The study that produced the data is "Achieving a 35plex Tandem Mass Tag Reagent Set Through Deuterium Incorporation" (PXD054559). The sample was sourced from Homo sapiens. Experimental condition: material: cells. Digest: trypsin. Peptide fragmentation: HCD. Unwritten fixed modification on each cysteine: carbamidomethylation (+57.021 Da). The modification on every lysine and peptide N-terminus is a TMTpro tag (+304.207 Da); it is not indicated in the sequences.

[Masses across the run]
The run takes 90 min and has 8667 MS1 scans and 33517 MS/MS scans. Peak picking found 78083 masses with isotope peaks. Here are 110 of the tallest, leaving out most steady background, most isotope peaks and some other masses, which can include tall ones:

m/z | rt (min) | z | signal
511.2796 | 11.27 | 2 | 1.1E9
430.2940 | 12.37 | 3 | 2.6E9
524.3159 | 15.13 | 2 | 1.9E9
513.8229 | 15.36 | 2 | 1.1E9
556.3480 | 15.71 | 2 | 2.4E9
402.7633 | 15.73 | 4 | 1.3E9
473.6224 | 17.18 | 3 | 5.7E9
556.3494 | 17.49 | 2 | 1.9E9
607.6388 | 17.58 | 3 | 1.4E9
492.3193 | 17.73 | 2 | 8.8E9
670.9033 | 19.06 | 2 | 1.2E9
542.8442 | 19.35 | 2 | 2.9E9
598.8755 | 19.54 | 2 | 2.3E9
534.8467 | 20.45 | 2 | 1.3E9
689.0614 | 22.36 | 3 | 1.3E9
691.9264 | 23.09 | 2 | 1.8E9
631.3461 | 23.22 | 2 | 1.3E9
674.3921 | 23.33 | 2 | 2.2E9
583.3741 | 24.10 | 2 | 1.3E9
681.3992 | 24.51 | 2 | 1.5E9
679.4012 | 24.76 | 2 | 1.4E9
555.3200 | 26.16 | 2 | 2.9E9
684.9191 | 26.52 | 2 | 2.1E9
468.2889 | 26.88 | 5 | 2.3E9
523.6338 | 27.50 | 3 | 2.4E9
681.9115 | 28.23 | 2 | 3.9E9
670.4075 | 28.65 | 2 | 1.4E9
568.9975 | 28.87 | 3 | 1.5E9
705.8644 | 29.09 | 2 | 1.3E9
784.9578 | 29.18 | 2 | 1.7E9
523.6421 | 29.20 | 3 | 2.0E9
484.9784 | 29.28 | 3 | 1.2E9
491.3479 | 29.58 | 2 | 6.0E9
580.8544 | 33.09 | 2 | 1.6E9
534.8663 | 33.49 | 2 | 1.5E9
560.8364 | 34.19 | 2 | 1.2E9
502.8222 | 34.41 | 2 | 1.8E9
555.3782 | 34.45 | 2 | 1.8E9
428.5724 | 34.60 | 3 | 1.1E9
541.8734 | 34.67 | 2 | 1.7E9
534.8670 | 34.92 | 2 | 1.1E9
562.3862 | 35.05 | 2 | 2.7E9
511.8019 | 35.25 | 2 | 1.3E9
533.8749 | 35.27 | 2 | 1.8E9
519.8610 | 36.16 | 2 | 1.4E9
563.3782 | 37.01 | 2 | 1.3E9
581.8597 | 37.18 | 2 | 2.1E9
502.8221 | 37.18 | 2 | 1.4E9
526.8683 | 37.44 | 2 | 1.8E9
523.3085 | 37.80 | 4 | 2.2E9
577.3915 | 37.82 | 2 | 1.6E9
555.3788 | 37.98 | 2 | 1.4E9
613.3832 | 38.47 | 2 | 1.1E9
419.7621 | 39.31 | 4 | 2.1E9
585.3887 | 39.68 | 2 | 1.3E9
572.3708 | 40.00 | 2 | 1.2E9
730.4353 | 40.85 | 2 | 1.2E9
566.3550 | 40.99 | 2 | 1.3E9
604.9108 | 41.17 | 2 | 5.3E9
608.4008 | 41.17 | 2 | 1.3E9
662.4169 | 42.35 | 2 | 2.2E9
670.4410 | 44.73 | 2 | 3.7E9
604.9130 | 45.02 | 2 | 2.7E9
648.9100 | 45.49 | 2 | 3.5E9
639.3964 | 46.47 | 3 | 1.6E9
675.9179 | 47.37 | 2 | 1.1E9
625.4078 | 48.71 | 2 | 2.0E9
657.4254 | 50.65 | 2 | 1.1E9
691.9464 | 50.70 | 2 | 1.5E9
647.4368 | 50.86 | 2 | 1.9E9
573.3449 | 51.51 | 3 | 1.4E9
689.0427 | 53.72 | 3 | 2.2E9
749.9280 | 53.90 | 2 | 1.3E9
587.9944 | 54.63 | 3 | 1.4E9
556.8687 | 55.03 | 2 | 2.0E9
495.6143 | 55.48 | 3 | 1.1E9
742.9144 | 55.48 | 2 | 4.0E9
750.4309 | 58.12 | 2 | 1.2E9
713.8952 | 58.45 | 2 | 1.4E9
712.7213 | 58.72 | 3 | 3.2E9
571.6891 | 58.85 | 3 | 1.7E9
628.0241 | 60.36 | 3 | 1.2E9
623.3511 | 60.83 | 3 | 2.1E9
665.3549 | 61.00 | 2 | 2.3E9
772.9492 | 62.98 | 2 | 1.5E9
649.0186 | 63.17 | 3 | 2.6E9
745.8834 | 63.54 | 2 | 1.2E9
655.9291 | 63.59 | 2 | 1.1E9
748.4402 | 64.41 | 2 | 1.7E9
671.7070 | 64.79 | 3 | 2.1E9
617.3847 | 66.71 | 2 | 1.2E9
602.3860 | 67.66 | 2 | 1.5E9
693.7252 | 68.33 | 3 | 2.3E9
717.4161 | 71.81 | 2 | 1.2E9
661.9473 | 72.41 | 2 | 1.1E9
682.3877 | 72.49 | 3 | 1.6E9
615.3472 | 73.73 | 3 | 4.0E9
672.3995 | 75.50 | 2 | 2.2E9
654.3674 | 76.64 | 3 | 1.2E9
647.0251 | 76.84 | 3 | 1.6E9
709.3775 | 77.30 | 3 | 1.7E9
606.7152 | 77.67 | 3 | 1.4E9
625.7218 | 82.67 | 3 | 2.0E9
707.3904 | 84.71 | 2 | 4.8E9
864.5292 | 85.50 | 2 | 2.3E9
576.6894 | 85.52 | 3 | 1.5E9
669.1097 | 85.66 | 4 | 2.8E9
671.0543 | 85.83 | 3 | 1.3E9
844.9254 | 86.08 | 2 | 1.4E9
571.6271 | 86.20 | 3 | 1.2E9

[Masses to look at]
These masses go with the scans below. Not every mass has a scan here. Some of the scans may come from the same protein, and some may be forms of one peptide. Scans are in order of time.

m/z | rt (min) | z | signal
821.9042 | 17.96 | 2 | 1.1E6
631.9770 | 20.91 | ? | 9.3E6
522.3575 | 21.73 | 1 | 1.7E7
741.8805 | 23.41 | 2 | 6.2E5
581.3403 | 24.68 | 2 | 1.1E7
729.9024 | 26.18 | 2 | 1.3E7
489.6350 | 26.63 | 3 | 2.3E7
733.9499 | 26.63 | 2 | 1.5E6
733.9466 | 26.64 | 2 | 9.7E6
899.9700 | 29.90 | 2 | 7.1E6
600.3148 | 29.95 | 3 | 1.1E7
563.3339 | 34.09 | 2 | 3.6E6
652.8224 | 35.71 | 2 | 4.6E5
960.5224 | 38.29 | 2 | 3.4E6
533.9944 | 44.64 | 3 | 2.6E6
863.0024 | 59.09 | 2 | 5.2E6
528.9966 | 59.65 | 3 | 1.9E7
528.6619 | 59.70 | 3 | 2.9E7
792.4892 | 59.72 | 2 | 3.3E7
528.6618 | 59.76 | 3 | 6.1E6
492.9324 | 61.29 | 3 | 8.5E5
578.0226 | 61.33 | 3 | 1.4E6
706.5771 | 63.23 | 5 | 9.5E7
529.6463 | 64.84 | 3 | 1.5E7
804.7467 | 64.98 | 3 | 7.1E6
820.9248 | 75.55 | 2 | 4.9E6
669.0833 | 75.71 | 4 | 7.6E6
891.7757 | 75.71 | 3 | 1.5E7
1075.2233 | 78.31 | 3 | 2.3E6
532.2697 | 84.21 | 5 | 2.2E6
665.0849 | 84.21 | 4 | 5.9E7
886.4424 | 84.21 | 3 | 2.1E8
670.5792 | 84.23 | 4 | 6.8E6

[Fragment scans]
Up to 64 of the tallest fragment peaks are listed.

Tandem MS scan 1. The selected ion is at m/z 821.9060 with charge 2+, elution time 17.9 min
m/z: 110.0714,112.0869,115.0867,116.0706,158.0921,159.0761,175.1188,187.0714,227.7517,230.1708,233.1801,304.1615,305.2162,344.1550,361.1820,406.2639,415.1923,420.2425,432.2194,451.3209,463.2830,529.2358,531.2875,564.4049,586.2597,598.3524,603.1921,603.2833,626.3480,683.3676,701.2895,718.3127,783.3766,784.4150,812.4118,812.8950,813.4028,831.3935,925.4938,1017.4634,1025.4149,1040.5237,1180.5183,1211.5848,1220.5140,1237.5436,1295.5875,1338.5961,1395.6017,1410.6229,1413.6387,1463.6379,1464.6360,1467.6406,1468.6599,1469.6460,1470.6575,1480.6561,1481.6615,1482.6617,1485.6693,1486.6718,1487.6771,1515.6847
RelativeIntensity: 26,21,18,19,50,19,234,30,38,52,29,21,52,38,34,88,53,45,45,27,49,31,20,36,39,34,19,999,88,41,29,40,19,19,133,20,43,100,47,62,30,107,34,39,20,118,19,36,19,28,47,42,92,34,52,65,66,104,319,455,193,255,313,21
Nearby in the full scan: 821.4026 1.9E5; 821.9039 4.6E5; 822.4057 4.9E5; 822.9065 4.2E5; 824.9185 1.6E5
Peak identities: {"175.12": "y1 +R", "304.16": "y2 +E", "361.18": "y3 +G", "432.22": "y4 +A", "603.28": "y6 +GN", "718.31": "y7 +N[Deamidated]", "831.39": "y8 +L", "1017.46": "y10 +GE", "1180.52": "y11 +Y", "1237.54": "y12 +G", "406.26": "b1 +T", "463.28": "b2 +G", "626.35": "b3 +Y", "683.37": "b4 +G", "812.41": "b5 +E", "925.49": "b6 +L", "1040.52": "b7 +N[Deamidated]", "1211.58": "b9 +GN", "158.09": "y1-NH3", "344.16": "y3-NH3", "415.19": "y4-NH3", "529.24": "y5-NH3", "586.26": "y6-NH3", "701.29": "y7-NH3", "1220.51": "y12-NH3", "598.35": "a3", "784.42": "a5", "812.90": "precursor-H2O++", "159.08": "int(GE-CO)", "187.07": "int(GE)", "112.09": "Imm-R-NH3", "305.22": "intact tag"}
Interpretation: TGYGELN[Deamidated]GNAGER
Certainty: 99%

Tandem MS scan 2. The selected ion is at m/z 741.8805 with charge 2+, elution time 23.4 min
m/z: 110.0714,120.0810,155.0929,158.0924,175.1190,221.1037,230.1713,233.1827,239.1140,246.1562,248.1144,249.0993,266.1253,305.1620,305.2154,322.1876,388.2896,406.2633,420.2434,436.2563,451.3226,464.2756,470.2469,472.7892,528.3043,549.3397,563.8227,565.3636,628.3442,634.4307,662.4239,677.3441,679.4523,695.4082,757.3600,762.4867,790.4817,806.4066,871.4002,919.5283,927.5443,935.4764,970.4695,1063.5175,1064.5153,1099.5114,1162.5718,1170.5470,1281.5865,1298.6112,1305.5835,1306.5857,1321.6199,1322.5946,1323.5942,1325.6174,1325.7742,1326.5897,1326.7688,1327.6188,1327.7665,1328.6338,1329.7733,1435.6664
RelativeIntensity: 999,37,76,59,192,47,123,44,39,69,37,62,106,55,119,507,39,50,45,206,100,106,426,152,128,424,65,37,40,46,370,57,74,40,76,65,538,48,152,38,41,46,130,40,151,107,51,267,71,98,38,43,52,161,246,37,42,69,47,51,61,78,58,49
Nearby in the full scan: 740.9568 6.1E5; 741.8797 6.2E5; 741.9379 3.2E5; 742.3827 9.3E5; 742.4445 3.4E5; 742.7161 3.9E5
Peak identities: {"175.12": "y1 +R", "322.19": "y2 +F", "1063.52": "y8", "420.24": "b1 +D", "677.34": "b3 +EQ", "158.09": "y1-NH3", "305.16": "y2-NH3", "120.08": "Imm-F", "305.22": "intact tag"}
Interpretation: DEQQQLDFR
Certainty: 90%

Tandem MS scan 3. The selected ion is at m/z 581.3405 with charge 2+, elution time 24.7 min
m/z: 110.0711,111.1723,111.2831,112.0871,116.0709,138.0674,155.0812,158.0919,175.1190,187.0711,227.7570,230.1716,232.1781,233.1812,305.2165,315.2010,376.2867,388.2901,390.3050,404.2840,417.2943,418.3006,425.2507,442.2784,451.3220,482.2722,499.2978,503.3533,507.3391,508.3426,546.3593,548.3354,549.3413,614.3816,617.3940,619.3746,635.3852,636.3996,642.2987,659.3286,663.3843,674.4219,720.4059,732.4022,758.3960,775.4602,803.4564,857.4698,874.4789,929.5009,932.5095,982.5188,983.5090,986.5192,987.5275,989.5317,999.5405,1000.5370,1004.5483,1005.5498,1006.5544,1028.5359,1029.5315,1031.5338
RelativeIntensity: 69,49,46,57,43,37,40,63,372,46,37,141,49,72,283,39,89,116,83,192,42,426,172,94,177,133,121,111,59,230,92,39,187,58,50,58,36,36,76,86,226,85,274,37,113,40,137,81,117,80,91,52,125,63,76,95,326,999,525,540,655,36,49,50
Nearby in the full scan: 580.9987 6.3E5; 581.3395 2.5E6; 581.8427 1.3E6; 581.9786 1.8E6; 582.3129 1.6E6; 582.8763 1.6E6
Peak identities: {"175.12": "y1 +R", "442.28": "y4 +PGL", "499.30": "y5 +G", "659.33": "y6 +C", "758.40": "y7 +V", "404.28": "b1 +V", "503.35": "b2 +V", "663.38": "b3 +C", "720.41": "b4 +G", "874.48": "b6 +PG", "158.09": "y1-NH3", "425.25": "y4-NH3", "482.27": "y5-NH3", "642.30": "y6-NH3", "376.29": "a1", "635.39": "a3", "112.09": "Imm-R-NH3", "305.22": "intact tag"}
Interpretation: VVCGPGLR
Certainty: 99%

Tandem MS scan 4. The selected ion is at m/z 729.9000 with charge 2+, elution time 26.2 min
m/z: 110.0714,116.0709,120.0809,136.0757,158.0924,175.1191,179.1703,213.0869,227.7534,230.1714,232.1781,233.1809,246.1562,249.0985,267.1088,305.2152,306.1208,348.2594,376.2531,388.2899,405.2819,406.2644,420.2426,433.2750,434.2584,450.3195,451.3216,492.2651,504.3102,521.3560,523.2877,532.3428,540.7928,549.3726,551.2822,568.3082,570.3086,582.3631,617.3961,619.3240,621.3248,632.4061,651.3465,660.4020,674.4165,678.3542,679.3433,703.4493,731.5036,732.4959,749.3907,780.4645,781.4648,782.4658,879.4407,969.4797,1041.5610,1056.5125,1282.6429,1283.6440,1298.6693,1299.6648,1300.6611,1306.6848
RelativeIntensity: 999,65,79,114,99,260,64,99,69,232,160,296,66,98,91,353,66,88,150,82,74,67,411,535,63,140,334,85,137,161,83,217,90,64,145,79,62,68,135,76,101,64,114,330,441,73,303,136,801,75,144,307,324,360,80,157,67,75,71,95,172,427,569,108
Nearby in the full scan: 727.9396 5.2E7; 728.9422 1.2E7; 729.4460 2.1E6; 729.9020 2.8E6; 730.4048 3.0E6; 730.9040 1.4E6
Peak identities: {"451.32": "y1 +K", "582.36": "y2 +M", "780.46": "y4 +PT", "420.24": "b1 +D", "551.28": "b2 +M", "679.34": "b3 +Q", "523.29": "a2", "651.35": "a3", "305.22": "intact tag"}
Interpretation: DMQPTMK
Certainty: 60%

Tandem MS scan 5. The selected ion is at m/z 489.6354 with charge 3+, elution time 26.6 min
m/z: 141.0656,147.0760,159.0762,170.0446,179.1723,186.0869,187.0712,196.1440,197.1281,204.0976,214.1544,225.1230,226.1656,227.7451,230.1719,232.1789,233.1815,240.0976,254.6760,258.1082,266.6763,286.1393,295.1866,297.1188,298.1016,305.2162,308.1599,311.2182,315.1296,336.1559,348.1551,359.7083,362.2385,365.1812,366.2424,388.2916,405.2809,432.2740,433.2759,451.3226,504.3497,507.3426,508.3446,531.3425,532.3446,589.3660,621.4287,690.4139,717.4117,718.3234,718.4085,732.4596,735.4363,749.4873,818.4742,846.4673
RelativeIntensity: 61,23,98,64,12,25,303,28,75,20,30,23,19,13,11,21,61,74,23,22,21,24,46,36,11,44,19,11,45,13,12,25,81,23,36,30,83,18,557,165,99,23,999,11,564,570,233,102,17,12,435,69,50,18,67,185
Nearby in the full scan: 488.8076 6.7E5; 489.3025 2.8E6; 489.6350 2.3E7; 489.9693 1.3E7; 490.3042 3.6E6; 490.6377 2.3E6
Peak identities: {"451.32": "y1 +K", "226.17": "y1++", "508.34": "y2 +G", "254.68": "y2++", "621.43": "y3 +L", "311.22": "y3++", "749.49": "y4 +Q", "362.24": "b1 +G", "433.28": "b2 +A", "532.34": "b3 +V", "589.37": "b4 +G", "718.41": "b5 +E", "846.47": "b6 +Q", "732.46": "y4-NH3", "405.28": "a2", "504.35": "a3", "690.41": "a5", "818.47": "a6", "159.08": "int(GE-CO)", "187.07": "int(GE)", "240.10": "int(EQ-H2O)", "258.11": "int(EQ)", "286.14": "int(VGE)", "297.12": "int(GEQ-H2O)", "315.13": "int(GEQ)", "305.22": "intact tag"}
Interpretation: GAVGEQLGK
Certainty: 99%

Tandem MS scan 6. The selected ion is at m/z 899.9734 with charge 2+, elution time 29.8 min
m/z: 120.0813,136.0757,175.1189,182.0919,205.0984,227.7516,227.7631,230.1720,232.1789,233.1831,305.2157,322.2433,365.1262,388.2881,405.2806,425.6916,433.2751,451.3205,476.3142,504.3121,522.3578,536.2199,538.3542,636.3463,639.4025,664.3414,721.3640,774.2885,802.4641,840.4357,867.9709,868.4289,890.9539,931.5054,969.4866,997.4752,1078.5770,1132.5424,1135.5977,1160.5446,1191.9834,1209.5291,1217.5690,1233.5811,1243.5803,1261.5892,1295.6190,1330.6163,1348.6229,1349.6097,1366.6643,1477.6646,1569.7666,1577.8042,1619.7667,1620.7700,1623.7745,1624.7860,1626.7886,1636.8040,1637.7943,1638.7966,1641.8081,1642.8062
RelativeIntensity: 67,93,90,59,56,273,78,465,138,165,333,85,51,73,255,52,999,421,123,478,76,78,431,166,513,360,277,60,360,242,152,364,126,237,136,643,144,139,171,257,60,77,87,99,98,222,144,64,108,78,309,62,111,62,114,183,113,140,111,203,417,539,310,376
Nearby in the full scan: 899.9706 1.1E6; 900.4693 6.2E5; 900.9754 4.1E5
Peak identities: {"451.32": "y1 +K", "538.35": "y2 +S", "639.40": "y3 +T", "802.46": "y4 +Y", "931.51": "y5 +E", "1078.58": "y6 +F", "1135.60": "y7 +G", "1295.62": "y8 +C", "1366.66": "y9 +A", "433.28": "b1 +Q", "504.31": "b2 +A", "664.34": "b3 +C", "721.36": "b4 +G", "868.43": "b5 +F", "997.48": "b6 +E", "1160.54": "b7 +Y", "1261.59": "b8 +T", "1348.62": "b9 +S", "1243.58": "b8-H2O", "1330.62": "b9-H2O", "405.28": "a1", "476.31": "a2", "636.35": "a3", "840.44": "a5", "969.49": "a6", "1132.54": "a7", "205.10": "int(GF)", "365.13": "int(CGF)", "120.08": "Imm-F", "136.08": "Imm-Y", "305.22": "intact tag"}
Interpretation: QACGFEYTSK
Certainty: 99%

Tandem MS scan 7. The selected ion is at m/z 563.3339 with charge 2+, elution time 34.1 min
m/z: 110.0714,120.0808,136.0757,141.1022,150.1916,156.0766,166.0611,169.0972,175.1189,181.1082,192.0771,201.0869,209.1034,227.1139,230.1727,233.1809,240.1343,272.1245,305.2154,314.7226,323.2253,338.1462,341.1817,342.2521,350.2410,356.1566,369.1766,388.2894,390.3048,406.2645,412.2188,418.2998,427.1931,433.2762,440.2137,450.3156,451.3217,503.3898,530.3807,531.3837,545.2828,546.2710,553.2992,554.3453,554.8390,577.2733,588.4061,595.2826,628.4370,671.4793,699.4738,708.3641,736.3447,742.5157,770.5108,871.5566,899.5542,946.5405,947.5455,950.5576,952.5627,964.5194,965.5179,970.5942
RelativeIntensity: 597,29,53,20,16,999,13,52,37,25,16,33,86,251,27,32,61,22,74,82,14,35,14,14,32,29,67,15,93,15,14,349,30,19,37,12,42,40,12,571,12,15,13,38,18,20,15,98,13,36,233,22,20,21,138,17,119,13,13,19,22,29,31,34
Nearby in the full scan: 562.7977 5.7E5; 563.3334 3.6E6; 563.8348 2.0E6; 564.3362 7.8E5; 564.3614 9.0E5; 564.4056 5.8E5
Peak identities: {"156.08": "y1 +H", "227.11": "y2 +A", "356.16": "y3 +E", "427.19": "y4 +A", "595.28": "y6 +PA", "708.36": "y7 +L", "418.30": "b1 +L", "531.38": "b2 +L", "628.44": "b3 +P", "699.47": "b4 +A", "770.51": "b5 +A", "899.55": "b6 +E", "970.59": "b7 +A", "209.10": "y2-H2O", "338.15": "y3-H2O", "577.27": "y6-H2O", "390.30": "a1", "503.39": "a2", "671.48": "a4", "742.52": "a5", "871.56": "a6", "141.10": "int(PA-CO)", "169.10": "int(PA)", "201.09": "int(AE)", "240.13": "int(PAA)", "272.12": "int(AAE)", "369.18": "int(PAAE)", "440.21": "int(PAAEA)", "110.07": "Imm-H", "305.22": "intact tag"}
Interpretation: LLPAAEAH
Certainty: 99%

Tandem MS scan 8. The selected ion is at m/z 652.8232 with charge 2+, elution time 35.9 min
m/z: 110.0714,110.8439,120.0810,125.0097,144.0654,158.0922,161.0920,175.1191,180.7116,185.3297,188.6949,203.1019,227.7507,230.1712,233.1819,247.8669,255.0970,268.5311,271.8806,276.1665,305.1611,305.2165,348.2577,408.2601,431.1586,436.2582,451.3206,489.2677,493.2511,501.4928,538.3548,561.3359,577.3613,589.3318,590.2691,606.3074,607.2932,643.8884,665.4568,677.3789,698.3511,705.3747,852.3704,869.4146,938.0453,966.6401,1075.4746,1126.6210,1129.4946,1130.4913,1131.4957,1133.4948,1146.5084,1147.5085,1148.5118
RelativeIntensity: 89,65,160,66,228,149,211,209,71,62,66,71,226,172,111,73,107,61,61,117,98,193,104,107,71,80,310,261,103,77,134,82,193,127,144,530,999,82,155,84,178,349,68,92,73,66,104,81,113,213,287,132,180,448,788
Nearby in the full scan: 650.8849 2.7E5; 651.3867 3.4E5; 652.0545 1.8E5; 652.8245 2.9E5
Peak identities: {"175.12": "y1 +R", "493.25": "y4 +GNF", "607.29": "y5 +N", "436.26": "b1 +M", "698.35": "b3 +FD", "869.41": "b5 +NG", "158.09": "y1-NH3", "305.16": "y2-NH3", "590.27": "y5-NH3", "852.37": "y7-NH3", "408.26": "a1", "120.08": "Imm-F", "305.22": "intact tag"}
Interpretation: MFDNGNFR
Certainty: 75%

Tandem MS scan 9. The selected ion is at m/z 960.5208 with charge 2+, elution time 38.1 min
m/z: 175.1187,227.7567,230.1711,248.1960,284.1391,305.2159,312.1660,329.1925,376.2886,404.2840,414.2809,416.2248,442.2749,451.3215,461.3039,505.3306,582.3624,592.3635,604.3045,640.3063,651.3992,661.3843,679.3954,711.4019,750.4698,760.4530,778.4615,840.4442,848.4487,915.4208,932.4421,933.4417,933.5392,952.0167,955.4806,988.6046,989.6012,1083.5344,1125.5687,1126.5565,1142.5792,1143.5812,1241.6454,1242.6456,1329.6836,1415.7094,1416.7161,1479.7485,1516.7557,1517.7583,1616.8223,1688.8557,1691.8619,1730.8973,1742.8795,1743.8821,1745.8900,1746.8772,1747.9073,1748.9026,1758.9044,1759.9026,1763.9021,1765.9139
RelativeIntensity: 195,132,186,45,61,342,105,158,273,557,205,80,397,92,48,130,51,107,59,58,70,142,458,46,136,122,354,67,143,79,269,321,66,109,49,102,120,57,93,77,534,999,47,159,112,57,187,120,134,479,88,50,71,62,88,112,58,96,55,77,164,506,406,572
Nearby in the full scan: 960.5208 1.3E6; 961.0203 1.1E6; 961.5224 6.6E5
Peak identities: {"175.12": "y1 +R", "329.19": "y3 +PG", "416.22": "y4 +S", "604.30": "y6 +TS", "932.44": "y10", "1142.58": "y12 +PL", "1241.65": "y13 +V", "1415.71": "y15 +SS", "1516.76": "y16 +T", "404.28": "b1 +V", "505.33": "b2 +T", "592.36": "b3 +S", "679.40": "b4 +S", "778.46": "b5 +V", "988.60": "b7 +PL", "312.17": "y3-NH3", "915.42": "y10-NH3", "661.38": "b4-H2O", "760.45": "b5-H2O", "376.29": "a1", "651.40": "a4", "750.47": "a5", "305.22": "intact tag", "989.60": "b7 isotope"}
Interpretation: VTSSVPLPSGSTSSPGR
Certainty: 99%

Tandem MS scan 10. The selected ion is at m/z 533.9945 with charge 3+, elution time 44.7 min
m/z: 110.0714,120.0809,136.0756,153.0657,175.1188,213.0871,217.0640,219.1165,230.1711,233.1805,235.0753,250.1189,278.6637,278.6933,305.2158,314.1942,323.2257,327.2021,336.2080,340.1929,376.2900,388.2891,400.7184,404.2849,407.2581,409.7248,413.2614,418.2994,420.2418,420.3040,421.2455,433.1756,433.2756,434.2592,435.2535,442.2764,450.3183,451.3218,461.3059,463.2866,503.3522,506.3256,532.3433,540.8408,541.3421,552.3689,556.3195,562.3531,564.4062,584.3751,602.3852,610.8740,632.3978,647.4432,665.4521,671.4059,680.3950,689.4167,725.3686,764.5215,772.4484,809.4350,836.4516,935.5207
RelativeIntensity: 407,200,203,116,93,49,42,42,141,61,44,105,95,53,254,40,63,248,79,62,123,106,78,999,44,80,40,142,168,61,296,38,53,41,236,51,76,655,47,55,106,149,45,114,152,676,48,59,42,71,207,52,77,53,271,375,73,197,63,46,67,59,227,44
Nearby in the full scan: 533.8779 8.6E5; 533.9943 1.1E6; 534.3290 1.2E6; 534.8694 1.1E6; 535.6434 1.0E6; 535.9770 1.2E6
Peak identities: {"451.32": "y1 +K", "552.37": "y2 +T", "665.45": "y3 +L", "764.52": "y4 +V", "404.28": "b1 +V", "602.39": "b3 +PT", "689.42": "b4 +S", "836.45": "b5 +M[Oxidation]", "935.52": "b6 +V", "647.44": "y3-H2O", "584.38": "b3-H2O", "671.41": "b4-H2O", "376.29": "a1", "217.06": "int(SM[Oxidation]-H2O)", "235.08": "int(SM[Oxidation])", "433.18": "int(PTSM[Oxidation])", "305.22": "intact tag"}
Interpretation: VPTSM[Oxidation]VLTK
Certainty: 99%

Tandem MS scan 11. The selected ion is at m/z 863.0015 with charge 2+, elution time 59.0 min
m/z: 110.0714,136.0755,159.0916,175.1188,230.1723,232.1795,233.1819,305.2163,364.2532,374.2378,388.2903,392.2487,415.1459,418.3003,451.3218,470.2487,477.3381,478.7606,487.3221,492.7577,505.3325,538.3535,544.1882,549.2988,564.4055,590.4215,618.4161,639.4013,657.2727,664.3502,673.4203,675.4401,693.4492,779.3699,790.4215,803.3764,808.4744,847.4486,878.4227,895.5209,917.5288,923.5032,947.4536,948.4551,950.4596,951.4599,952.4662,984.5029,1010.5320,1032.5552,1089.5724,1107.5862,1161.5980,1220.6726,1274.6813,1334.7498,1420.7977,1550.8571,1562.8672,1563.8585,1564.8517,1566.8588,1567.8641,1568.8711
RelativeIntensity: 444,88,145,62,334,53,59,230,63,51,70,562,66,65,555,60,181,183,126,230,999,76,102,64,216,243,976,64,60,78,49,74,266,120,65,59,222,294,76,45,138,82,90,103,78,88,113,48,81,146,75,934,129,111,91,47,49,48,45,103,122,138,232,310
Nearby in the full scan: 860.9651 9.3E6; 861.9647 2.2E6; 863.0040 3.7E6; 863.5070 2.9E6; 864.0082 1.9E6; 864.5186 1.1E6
Peak identities: {"451.32": "y1 +K", "564.41": "y2 +L", "693.45": "y3 +E", "808.47": "y4 +D", "923.50": "y5 +D", "1010.53": "y6 +S", "1107.59": "y7 +P", "1220.67": "y8 +L", "392.25": "b1 +S", "505.33": "b2 +L", "618.42": "b3 +L", "917.53": "b6 +PSD", "1032.56": "b7 +D", "1161.60": "b8 +E", "1274.68": "b9 +L", "675.44": "y3-H2O", "1089.57": "y7-H2O", "487.32": "b2-H2O", "364.25": "a1", "477.34": "a2", "590.42": "a3", "415.15": "int(PSDD)", "544.19": "int(PSDDE)", "657.27": "int(PSDDEL)", "305.22": "intact tag"}
Interpretation: SLLPSDDELK
Certainty: 99%

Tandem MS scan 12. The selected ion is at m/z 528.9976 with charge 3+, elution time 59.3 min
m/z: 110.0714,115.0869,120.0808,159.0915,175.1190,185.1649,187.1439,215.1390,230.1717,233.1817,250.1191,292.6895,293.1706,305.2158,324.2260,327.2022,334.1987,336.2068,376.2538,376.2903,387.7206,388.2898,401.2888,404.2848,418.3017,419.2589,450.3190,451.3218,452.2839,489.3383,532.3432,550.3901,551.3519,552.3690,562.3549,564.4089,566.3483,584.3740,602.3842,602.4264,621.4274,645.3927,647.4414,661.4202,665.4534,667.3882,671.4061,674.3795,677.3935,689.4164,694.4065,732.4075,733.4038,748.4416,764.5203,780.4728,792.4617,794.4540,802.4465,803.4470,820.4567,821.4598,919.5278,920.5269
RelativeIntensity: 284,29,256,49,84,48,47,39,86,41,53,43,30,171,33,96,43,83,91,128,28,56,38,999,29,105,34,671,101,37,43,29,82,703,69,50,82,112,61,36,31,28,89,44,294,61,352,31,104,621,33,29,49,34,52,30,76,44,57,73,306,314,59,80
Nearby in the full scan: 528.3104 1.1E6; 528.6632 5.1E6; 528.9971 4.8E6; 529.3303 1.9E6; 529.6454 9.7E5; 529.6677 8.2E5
Peak identities: {"451.32": "y1 +K", "552.37": "y2 +T", "665.45": "y3 +L", "764.52": "y4 +V", "404.28": "b1 +V", "602.38": "b3 +PT", "689.42": "b4 +S", "820.46": "b5 +M", "919.53": "b6 +V", "647.44": "y3-H2O", "324.23": "y3-H2O++", "584.37": "b3-H2O", "671.41": "b4-H2O", "802.45": "b5-H2O", "376.29": "a1", "661.42": "a4", "792.46": "a5", "187.14": "int(LT-CO)", "215.14": "int(LT)", "305.22": "intact tag", "803.45": "b5-H2O isotope", "821.46": "b5 isotope", "920.53": "b6 isotope"}
Interpretation: VPTSMVLTK with an M+1 precursor
Certainty: 99%

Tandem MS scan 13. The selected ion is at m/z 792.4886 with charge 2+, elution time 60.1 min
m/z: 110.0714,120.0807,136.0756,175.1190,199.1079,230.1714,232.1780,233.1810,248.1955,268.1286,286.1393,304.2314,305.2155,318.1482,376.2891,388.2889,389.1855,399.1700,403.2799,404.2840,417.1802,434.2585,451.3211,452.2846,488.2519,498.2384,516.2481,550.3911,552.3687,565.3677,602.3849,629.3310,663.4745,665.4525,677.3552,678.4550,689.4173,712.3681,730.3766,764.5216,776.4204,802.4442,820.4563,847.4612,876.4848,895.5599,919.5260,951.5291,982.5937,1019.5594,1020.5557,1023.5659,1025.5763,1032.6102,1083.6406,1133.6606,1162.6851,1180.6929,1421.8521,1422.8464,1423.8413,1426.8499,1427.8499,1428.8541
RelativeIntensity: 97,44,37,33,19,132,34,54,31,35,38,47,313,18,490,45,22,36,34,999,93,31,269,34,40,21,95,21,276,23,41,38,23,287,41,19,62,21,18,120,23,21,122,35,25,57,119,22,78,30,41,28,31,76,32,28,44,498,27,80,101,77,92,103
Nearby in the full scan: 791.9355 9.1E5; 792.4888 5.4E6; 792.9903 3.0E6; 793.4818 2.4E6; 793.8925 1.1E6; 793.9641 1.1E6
Compared with scan 10, this peptide measures about 16.00 Da lighter. The peaks in common include scan 10's b1, b3, b4, y1, y2, y3 and y4. Moved by the same mass: scan 10's b5 to 820.46, b6 to 919.53.
Peak identities: {"451.32": "y1 +K", "552.37": "y2 +T", "665.45": "y3 +L", "764.52": "y4 +V", "895.56": "y5 +M", "982.59": "y6 +S", "1083.64": "y7 +T", "1180.69": "y8 +P", "404.28": "b1 +V", "602.38": "b3 +PT", "689.42": "b4 +S", "820.46": "b5 +M", "919.53": "b6 +V", "1032.61": "b7 +L", "1133.66": "b8 +T", "1162.69": "y8-H2O", "802.44": "b5-H2O", "376.29": "a1", "199.11": "int(PT)", "268.13": "int(PTS-H2O)", "286.14": "int(PTS)", "318.15": "int(SMV)", "417.18": "int(PTSM)", "516.25": "int(PTSMV)", "629.33": "int(PTSMVL)", "305.22": "intact tag"}
Interpretation: VPTSMVLTK
Certainty: 99%

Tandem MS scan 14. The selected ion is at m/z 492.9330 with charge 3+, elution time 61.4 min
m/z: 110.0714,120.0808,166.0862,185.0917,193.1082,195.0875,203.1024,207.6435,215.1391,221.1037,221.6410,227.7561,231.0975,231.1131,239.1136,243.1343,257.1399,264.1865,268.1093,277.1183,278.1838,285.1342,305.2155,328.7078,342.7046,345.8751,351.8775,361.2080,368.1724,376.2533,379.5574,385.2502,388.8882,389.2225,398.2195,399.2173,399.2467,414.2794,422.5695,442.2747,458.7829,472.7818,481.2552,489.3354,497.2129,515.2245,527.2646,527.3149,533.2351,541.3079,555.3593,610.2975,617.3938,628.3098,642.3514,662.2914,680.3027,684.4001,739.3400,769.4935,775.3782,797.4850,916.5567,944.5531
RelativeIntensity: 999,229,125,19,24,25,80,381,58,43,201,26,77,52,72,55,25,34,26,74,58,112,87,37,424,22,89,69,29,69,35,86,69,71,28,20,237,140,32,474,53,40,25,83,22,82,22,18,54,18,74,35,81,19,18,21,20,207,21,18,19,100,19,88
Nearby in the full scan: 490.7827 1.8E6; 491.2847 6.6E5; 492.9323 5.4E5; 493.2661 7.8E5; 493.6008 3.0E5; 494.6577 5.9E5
Peak identities: {"166.09": "y1 +F", "533.24": "y4 +HTE", "680.30": "y5 +F", "442.27": "b1 +H", "221.64": "b1++", "555.36": "b2 +L", "278.18": "b2++", "684.40": "b3 +E", "342.70": "b3++", "797.49": "b4 +I", "399.25": "b4++", "944.55": "b5 +F", "472.78": "b5++", "541.31": "b6++ +H", "277.12": "y2-H2O", "515.22": "y4-H2O", "662.29": "y5-H2O", "775.38": "y6-H2O", "414.28": "a1", "769.49": "a4", "916.56": "a5", "203.10": "int(TE-CO)", "215.14": "int(LE-CO)", "221.10": "int(HT-H2O)", "231.10": "int(TE)", "239.11": "int(HT)", "243.13": "int(LE)", "257.14": "int(FH-CO)", "285.13": "int(FH)", "398.22": "int(IFH)", "527.26": "int(EIFH)", "110.07": "Imm-H", "120.08": "Imm-F", "305.22": "intact tag"}
Interpretation: HLEIFHTEF
Certainty: 99%

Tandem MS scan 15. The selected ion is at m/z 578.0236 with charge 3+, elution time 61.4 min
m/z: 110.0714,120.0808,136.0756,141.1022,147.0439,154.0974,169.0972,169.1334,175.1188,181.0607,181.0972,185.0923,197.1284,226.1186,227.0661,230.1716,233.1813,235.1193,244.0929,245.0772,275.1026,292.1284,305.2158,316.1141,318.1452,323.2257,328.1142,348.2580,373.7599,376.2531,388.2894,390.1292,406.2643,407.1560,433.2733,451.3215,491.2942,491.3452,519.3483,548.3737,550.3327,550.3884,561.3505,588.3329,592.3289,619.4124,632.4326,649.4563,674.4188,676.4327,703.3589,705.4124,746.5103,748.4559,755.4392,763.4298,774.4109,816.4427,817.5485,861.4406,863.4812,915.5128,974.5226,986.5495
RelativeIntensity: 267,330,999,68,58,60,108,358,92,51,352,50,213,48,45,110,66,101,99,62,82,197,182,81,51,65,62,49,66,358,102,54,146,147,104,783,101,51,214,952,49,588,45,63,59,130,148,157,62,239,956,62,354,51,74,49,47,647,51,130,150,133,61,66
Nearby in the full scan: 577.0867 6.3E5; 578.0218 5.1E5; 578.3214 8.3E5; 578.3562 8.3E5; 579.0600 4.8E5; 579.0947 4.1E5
Peak identities: {"451.32": "y1 +K", "550.39": "y2 +V", "649.46": "y3 +V", "746.51": "y4 +P", "373.76": "y4++", "817.55": "y5 +A", "376.25": "b1 +A", "588.33": "b3 +PD", "703.36": "b4 +D", "816.44": "b5 +L", "915.51": "b6 +V", "986.55": "b7 +A", "632.43": "y3-NH3", "348.26": "a1", "328.11": "int(PDD)", "305.22": "intact tag"}
Interpretation: APDDLVAPVVK
Certainty: 99%

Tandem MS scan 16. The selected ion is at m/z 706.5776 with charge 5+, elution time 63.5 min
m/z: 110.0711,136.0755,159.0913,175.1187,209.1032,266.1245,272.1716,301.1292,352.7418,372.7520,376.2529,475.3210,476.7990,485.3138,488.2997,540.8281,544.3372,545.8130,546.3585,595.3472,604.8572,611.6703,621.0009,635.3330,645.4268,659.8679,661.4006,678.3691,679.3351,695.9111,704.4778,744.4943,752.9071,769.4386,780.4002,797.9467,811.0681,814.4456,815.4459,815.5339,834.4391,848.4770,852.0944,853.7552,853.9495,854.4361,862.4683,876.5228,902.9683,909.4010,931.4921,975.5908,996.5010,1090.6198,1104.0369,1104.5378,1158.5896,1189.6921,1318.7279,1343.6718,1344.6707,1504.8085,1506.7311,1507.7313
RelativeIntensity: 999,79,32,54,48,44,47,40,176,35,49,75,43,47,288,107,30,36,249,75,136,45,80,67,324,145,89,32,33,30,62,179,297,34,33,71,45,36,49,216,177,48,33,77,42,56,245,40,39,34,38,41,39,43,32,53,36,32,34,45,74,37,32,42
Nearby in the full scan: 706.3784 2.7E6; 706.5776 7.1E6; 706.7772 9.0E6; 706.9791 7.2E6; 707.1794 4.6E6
Peak identities: {"175.12": "y1 +R", "272.17": "y2 +P", "704.48": "y3 +K", "352.74": "y3++", "876.52": "y5 +GD", "975.59": "y6 +V", "488.30": "y6++", "1090.62": "y7 +D", "545.81": "y7++", "1189.69": "y8 +V", "595.35": "y8++", "1318.73": "y9 +E", "659.87": "y9++", "1504.81": "y10 +W", "752.91": "y10++", "834.44": "y11++ +Y", "902.97": "y12++ +H", "1104.04": "y16++", "376.25": "b1 +A", "475.32": "b2 +V", "546.36": "b3 +A", "645.43": "b4 +V", "744.49": "b5 +V", "815.53": "b6 +A", "476.80": "b7++ +H", "540.83": "b8++ +Q", "604.86": "b9++ +Q", "661.40": "b10++ +L", "769.44": "b12++ +SE", "797.95": "b13++ +G", "862.47": "b14++ +E", "621.00": "b15+++ +H", "780.40": "b18+++ +YWE", "695.91": "b11-H2O++", "853.95": "b14-NH3++", "209.10": "int(AH)", "266.12": "int(HQ)", "301.13": "int(HY)", "110.07": "Imm-H", "136.08": "Imm-Y", "159.09": "Imm-W", "1104.54": "y16++ isotope"}
Interpretation: AVAVVAHQQLSEGEHYWEVDVGDKPR with an M+1 precursor
Certainty: 99%

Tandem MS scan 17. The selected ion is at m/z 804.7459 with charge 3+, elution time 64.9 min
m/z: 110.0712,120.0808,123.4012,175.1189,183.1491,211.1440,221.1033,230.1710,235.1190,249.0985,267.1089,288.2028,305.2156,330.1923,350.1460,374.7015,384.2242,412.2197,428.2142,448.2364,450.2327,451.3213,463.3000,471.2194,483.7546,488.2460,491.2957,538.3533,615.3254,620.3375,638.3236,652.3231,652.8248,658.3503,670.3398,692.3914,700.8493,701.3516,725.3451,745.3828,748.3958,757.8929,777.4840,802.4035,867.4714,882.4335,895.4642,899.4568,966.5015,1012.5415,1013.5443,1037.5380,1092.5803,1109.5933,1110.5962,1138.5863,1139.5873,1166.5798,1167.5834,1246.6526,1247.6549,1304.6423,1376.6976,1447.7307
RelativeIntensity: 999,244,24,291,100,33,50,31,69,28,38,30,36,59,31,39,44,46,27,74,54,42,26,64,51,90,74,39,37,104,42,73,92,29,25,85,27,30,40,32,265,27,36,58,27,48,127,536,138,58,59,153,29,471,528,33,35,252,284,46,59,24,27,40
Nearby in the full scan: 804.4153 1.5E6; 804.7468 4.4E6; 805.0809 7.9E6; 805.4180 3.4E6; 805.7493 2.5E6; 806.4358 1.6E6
Peak identities: {"175.12": "y1 +R", "488.25": "y4 +PTD", "658.35": "y6 +GL", "745.38": "y7 +S", "802.40": "y8 +G", "899.46": "y9 +P", "450.23": "y9++", "1012.54": "y10 +L", "1109.59": "y11 +P", "1246.65": "y12 +H", "491.30": "b1 +W", "620.34": "b2 +E", "748.40": "b3 +Q", "895.46": "b4 +F", "966.50": "b5 +A", "1037.54": "b6 +A", "1166.58": "b7 +E", "652.32": "b8++ +H", "700.85": "b9++ +P", "471.22": "y4-NH3", "882.43": "y9-NH3", "463.30": "a1", "867.47": "a4", "1138.59": "a7", "183.15": "int(PL-CO)", "211.14": "int(PL)", "235.12": "int(HP)", "249.10": "int(EH-H2O)", "267.11": "int(EH)", "412.22": "int(PGSGL)", "110.07": "Imm-H", "120.08": "Imm-F", "305.22": "intact tag", "652.82": "b8++ isotope", "701.35": "b9++ isotope", "1013.54": "y10 isotope", "1110.60": "y11 isotope", "1139.59": "a7 isotope", "1167.58": "b7 isotope", "1247.65": "y12 isotope"}
Interpretation: WEQFAAEHPLPGSGLPTDR
Certainty: 99%

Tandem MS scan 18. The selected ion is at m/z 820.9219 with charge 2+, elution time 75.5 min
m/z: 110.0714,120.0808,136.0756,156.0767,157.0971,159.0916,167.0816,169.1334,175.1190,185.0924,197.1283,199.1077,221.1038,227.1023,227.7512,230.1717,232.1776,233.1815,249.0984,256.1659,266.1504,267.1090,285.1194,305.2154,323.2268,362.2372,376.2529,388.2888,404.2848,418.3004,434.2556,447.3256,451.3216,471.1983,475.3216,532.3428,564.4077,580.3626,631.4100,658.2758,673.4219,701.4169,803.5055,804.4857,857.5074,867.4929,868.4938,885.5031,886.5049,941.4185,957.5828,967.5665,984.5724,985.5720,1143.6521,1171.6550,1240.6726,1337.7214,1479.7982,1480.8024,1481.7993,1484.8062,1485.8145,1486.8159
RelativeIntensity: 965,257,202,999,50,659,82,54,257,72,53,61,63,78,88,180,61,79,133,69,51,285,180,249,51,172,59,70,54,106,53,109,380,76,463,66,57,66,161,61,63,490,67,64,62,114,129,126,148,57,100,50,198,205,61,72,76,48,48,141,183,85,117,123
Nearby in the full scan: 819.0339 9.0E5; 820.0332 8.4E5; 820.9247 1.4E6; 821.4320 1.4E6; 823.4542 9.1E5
Peak identities: {"156.08": "y1 +H", "285.12": "y2 +E", "471.20": "y3 +W", "362.24": "b1 +G", "475.32": "b2 +L", "701.42": "b4 +PE", "885.50": "b6 +PS", "984.57": "b7 +V", "267.11": "y2-H2O", "867.49": "b6-H2O", "447.33": "a2", "673.42": "a4", "857.51": "a6", "157.10": "int(PS-CO)", "167.08": "int(PS-H2O)", "185.09": "int(PS)", "199.11": "int(PE-CO)", "227.10": "int(PE)", "110.07": "Imm-H", "159.09": "Imm-W", "305.22": "intact tag", "985.57": "b7 isotope"}
Interpretation: GLPEPSVWWEH
Certainty: 99%

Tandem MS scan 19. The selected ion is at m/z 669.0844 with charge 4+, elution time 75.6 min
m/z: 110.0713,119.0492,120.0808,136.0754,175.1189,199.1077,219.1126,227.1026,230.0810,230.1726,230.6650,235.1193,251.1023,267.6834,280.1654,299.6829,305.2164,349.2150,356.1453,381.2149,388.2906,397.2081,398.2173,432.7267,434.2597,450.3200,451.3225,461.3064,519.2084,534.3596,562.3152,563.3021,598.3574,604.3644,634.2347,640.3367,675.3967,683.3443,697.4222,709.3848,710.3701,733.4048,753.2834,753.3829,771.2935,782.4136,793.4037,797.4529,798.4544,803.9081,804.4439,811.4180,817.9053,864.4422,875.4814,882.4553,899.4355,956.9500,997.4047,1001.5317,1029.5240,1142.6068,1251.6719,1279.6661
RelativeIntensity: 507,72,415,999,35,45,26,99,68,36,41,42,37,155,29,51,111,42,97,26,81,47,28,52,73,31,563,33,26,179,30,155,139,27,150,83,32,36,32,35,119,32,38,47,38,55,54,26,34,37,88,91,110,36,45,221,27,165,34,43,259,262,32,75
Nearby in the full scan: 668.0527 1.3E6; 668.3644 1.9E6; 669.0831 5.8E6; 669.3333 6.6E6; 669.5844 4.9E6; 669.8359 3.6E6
Peak identities: {"451.32": "y1 +K", "598.36": "y2 +M[Oxidation]", "299.68": "y2++", "381.21": "y3++ +Y", "434.26": "b1 +E", "563.30": "b2 +E", "710.37": "b3 +F", "811.42": "b4 +T", "882.46": "b5 +A", "1029.52": "b6 +F", "1142.61": "b7 +L", "1279.67": "b8 +H", "640.34": "b8++", "753.38": "b10++ +PE", "817.91": "b11++ +E", "899.44": "b12++ +Y", "956.95": "b13++ +D", "534.36": "y2-CH4SO", "267.68": "y2-CH4SO++", "697.42": "y3-CH4SO", "349.22": "y3-CH4SO++", "793.40": "b4-H2O", "864.44": "b5-H2O", "1001.53": "a6", "1251.67": "a8", "199.11": "int(PE-CO)", "219.11": "int(AF)", "227.10": "int(PE)", "235.12": "int(HP)", "356.15": "int(PEE)", "398.22": "int(FLH)", "519.21": "int(PEEY)", "634.23": "int(PEEYD)", "110.07": "Imm-H", "120.08": "Imm-F", "136.08": "Imm-Y", "305.22": "intact tag"}
Interpretation: EEFTAFLHPEEYDYM[Oxidation]K
Certainty: 99%

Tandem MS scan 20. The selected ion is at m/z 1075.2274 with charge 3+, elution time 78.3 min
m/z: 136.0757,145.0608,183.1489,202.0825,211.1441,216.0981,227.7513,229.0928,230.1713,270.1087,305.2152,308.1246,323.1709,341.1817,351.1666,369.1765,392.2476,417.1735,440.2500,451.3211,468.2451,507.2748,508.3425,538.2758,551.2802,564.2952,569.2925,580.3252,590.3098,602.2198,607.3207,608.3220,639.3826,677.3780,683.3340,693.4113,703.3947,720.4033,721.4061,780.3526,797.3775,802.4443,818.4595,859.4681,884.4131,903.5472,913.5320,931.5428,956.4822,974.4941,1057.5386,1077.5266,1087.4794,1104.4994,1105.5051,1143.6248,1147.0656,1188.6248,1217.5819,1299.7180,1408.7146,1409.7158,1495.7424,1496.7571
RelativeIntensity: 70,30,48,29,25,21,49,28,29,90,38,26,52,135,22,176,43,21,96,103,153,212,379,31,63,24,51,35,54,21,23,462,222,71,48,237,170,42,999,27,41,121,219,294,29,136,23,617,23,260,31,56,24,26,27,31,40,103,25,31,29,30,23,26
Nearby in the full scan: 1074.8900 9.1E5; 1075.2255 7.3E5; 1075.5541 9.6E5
Peak identities: {"451.32": "y1 +K", "508.34": "y2 +G", "639.38": "y3 +M", "802.44": "y4 +Y", "859.47": "y5 +G", "974.49": "y6 +N[Deamidated]", "538.28": "y7++ +T", "1188.62": "y8 +I", "1408.71": "y10 +GY", "1495.74": "y11 +S", "392.25": "b1 +S", "507.27": "b2 +D", "608.32": "b3 +T", "721.41": "b4 +I", "818.46": "b5 +P", "931.54": "b6 +I", "1057.54": "y7-H2O", "590.31": "b3-H2O", "703.39": "b4-H2O", "913.53": "b6-H2O", "580.33": "a3", "693.41": "a4", "903.55": "a6", "145.06": "int(SG)", "183.15": "int(IP-CO)", "202.08": "int(NS)", "211.14": "int(IP)", "216.10": "int(TN)", "229.09": "int(NN)", "308.12": "int(SGY)", "417.17": "int(TNNS)", "136.08": "Imm-Y", "305.22": "intact tag", "1409.72": "y10 isotope", "1496.76": "y11 isotope"}
Interpretation: SDTIPIPNGVVTNNSGYITN[Deamidated]GYMGK with an M+2 precursor
Certainty: 90%

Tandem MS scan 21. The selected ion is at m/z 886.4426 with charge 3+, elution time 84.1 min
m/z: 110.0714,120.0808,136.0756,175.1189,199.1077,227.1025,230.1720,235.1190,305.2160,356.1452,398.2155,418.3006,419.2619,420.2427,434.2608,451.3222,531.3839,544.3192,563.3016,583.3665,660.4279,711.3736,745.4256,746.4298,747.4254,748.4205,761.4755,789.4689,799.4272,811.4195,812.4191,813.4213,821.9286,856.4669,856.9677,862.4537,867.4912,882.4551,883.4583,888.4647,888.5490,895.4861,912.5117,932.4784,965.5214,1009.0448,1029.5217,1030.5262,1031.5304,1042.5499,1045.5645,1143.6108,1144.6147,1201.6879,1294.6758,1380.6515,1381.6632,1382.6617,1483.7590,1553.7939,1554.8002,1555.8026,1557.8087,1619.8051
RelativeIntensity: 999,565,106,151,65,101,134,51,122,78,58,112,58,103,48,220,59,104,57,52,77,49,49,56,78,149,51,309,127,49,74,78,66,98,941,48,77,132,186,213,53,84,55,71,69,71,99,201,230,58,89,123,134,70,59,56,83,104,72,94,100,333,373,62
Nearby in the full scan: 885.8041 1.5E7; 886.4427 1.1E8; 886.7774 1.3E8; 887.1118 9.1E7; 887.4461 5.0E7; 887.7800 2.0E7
Relative to scan 19, the neutral mass is about 16.00 Da lighter. Shared peaks include that scan's b1, b2, b4, b5, b6 and y1.
Peak identities: {"451.32": "y1 +K", "745.43": "y3 +YM", "434.26": "b1 +E", "563.30": "b2 +E", "811.42": "b4 +FT", "882.46": "b5 +A", "1029.52": "b6 +F", "356.15": "int(PEE)", "110.07": "Imm-H", "120.08": "Imm-F", "136.08": "Imm-Y", "305.22": "intact tag"}
Interpretation: EEFTAFLHPEEYDYMK
Certainty: 90%

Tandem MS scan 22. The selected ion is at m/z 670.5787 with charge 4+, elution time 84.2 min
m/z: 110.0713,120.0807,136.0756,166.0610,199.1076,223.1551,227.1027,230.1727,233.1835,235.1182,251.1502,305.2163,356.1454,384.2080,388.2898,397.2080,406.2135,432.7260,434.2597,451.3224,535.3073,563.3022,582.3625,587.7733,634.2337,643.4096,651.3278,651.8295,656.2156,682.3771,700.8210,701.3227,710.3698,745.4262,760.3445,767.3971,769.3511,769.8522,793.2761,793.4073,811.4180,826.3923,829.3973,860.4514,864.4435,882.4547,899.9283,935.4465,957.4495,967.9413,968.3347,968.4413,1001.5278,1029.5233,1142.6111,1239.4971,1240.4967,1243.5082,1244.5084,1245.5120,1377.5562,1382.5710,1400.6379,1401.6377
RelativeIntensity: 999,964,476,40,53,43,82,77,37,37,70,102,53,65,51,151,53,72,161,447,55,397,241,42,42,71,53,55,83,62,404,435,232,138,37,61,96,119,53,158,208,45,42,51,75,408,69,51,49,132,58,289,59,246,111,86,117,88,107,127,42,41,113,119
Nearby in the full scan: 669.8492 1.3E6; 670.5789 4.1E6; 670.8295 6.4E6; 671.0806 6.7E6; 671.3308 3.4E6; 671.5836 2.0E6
Relative to scan 21, the neutral mass is about 21.98 Da heavier. The peaks in common include scan 21's b1, b2, b4, b5, b6, y1 and y3.
Peak identities: {"451.32": "y1 +K", "582.36": "y2 +M", "745.43": "y3 +Y", "860.45": "y4 +D", "587.77": "y6++ +E[Cation:Na]Y", "1400.64": "y8 +PE", "700.82": "y8++", "769.35": "y9++ +H", "434.26": "b1 +E", "563.30": "b2 +E", "710.37": "b3 +F", "811.42": "b4 +T", "882.45": "b5 +A", "1029.52": "b6 +F", "1142.61": "b7 +L", "967.94": "b13++", "760.34": "y9-H2O++", "793.41": "b4-H2O", "864.44": "b5-H2O", "535.31": "a2", "682.38": "a3", "1001.53": "a6", "199.11": "int(PE-CO)", "223.16": "int(LH-CO)", "227.10": "int(PE)", "235.12": "int(HP)", "251.15": "int(LH)", "656.22": "int(PEE[Cation:Na]YD)", "110.07": "Imm-H", "120.08": "Imm-F", "136.08": "Imm-Y", "305.22": "intact tag", "701.32": "y8++ isotope", "769.85": "y9++ isotope", "968.44": "b13++ isotope", "1401.64": "y8 isotope"}
Interpretation: EEFTAFLHPEEYDYMK and a sodium ion in place of a proton (+21.982 Da), position not fixed by the fragments
Certainty: 90%

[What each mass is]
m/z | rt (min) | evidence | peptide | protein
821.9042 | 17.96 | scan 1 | TGYGELN[Deamidated]GNAGER | NUFIP2
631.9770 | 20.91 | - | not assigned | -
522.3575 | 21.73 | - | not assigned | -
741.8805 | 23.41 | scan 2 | DEQQQLDFR | PTK7
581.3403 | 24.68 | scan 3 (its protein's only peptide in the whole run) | VVCGPGLR | EXOSC3 (rests on one peptide)
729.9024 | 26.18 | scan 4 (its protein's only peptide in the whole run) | DMQPTMK (uncertain) | TNS4, if the peptide is right (rests on one peptide)
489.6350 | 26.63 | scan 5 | GAVGEQLGK | TRIM72
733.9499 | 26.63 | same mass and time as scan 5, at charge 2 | GAVGEQLGK | TRIM72
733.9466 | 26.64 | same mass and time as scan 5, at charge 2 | GAVGEQLGK | TRIM72
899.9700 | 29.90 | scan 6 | QACGFEYTSK | CUL1
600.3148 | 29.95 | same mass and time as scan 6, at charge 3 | QACGFEYTSK | CUL1
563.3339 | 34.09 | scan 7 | LLPAAEAH | TRIM72
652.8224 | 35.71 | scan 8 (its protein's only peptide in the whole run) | MFDNGNFR (uncertain) | FOXI1 (or a close relative), if the peptide is right (rests on one peptide)
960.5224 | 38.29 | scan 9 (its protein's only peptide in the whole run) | VTSSVPLPSGSTSSPGR | SNX17 (rests on one peptide)
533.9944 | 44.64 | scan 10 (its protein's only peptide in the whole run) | VPTSM[Oxidation]VLTK | MAVS (rests on one peptide)
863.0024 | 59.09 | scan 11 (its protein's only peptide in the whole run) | SLLPSDDELK | NGLY1 (rests on one peptide)
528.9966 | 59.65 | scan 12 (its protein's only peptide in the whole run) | VPTSMVLTK with an M+1 precursor | MAVS (rests on one peptide)
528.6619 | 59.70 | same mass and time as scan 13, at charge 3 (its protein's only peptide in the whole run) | VPTSMVLTK | MAVS (rests on one peptide)
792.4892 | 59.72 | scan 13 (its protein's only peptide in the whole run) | VPTSMVLTK | MAVS (rests on one peptide)
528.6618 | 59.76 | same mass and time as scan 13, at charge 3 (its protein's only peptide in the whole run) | VPTSMVLTK | MAVS (rests on one peptide)
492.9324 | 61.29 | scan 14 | HLEIFHTEF | CUL1
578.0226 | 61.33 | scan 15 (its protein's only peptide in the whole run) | APDDLVAPVVK | PRPF4 (rests on one peptide)
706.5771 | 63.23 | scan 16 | AVAVVAHQQLSEGEHYWEVDVGDKPR with an M+1 precursor | TRIM72
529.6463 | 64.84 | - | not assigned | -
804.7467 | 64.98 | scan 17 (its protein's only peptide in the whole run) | WEQFAAEHPLPGSGLPTDR | PRKD2 (rests on one peptide)
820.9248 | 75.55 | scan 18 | GLPEPSVWWEH | PTK7
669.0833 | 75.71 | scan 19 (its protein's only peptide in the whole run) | EEFTAFLHPEEYDYM[Oxidation]K | CALU (rests on one peptide)
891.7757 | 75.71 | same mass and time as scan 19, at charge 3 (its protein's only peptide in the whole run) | EEFTAFLHPEEYDYM[Oxidation]K | CALU (rests on one peptide)
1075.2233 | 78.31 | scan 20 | SDTIPIPNGVVTNNSGYITN[Deamidated]GYMGK with an M+2 precursor | NUFIP2
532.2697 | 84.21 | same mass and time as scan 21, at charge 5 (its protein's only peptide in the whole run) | EEFTAFLHPEEYDYMK | CALU (rests on one peptide)
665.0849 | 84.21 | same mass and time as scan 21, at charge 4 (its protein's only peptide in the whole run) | EEFTAFLHPEEYDYMK | CALU (rests on one peptide)
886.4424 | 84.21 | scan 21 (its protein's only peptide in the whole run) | EEFTAFLHPEEYDYMK | CALU (rests on one peptide)
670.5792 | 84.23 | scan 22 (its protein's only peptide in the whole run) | EEFTAFLHPEEYDYMK with a sodium ion in place of a proton (+21.982 Da); the site is not settled | CALU (rests on one peptide)

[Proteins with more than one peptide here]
- Scans 1 and 20: 2 peptides of FMR1-interacting protein NUFIP2 (NUFIP2, Q7Z417). These scans cover residues 92-104 and 181-205 of its 695 residues.
- Scans 2 and 18: 2 peptides of Inactive tyrosine-protein kinase 7 (PTK7, Q13308). These scans cover residues 348-358 and 836-844 of its 1070 residues.
- Scans 5, 7 and 16: 3 peptides of Tripartite motif-containing protein 72 (TRIM72, Q6ZMU5). These scans cover residues 119-126, 170-178 and 331-356 of its 477 residues.
- Scans 6 and 14: 2 peptides of Cullin-1 (CUL1, Q13616). These scans cover residues 299-307 and 494-503 of its 776 residues.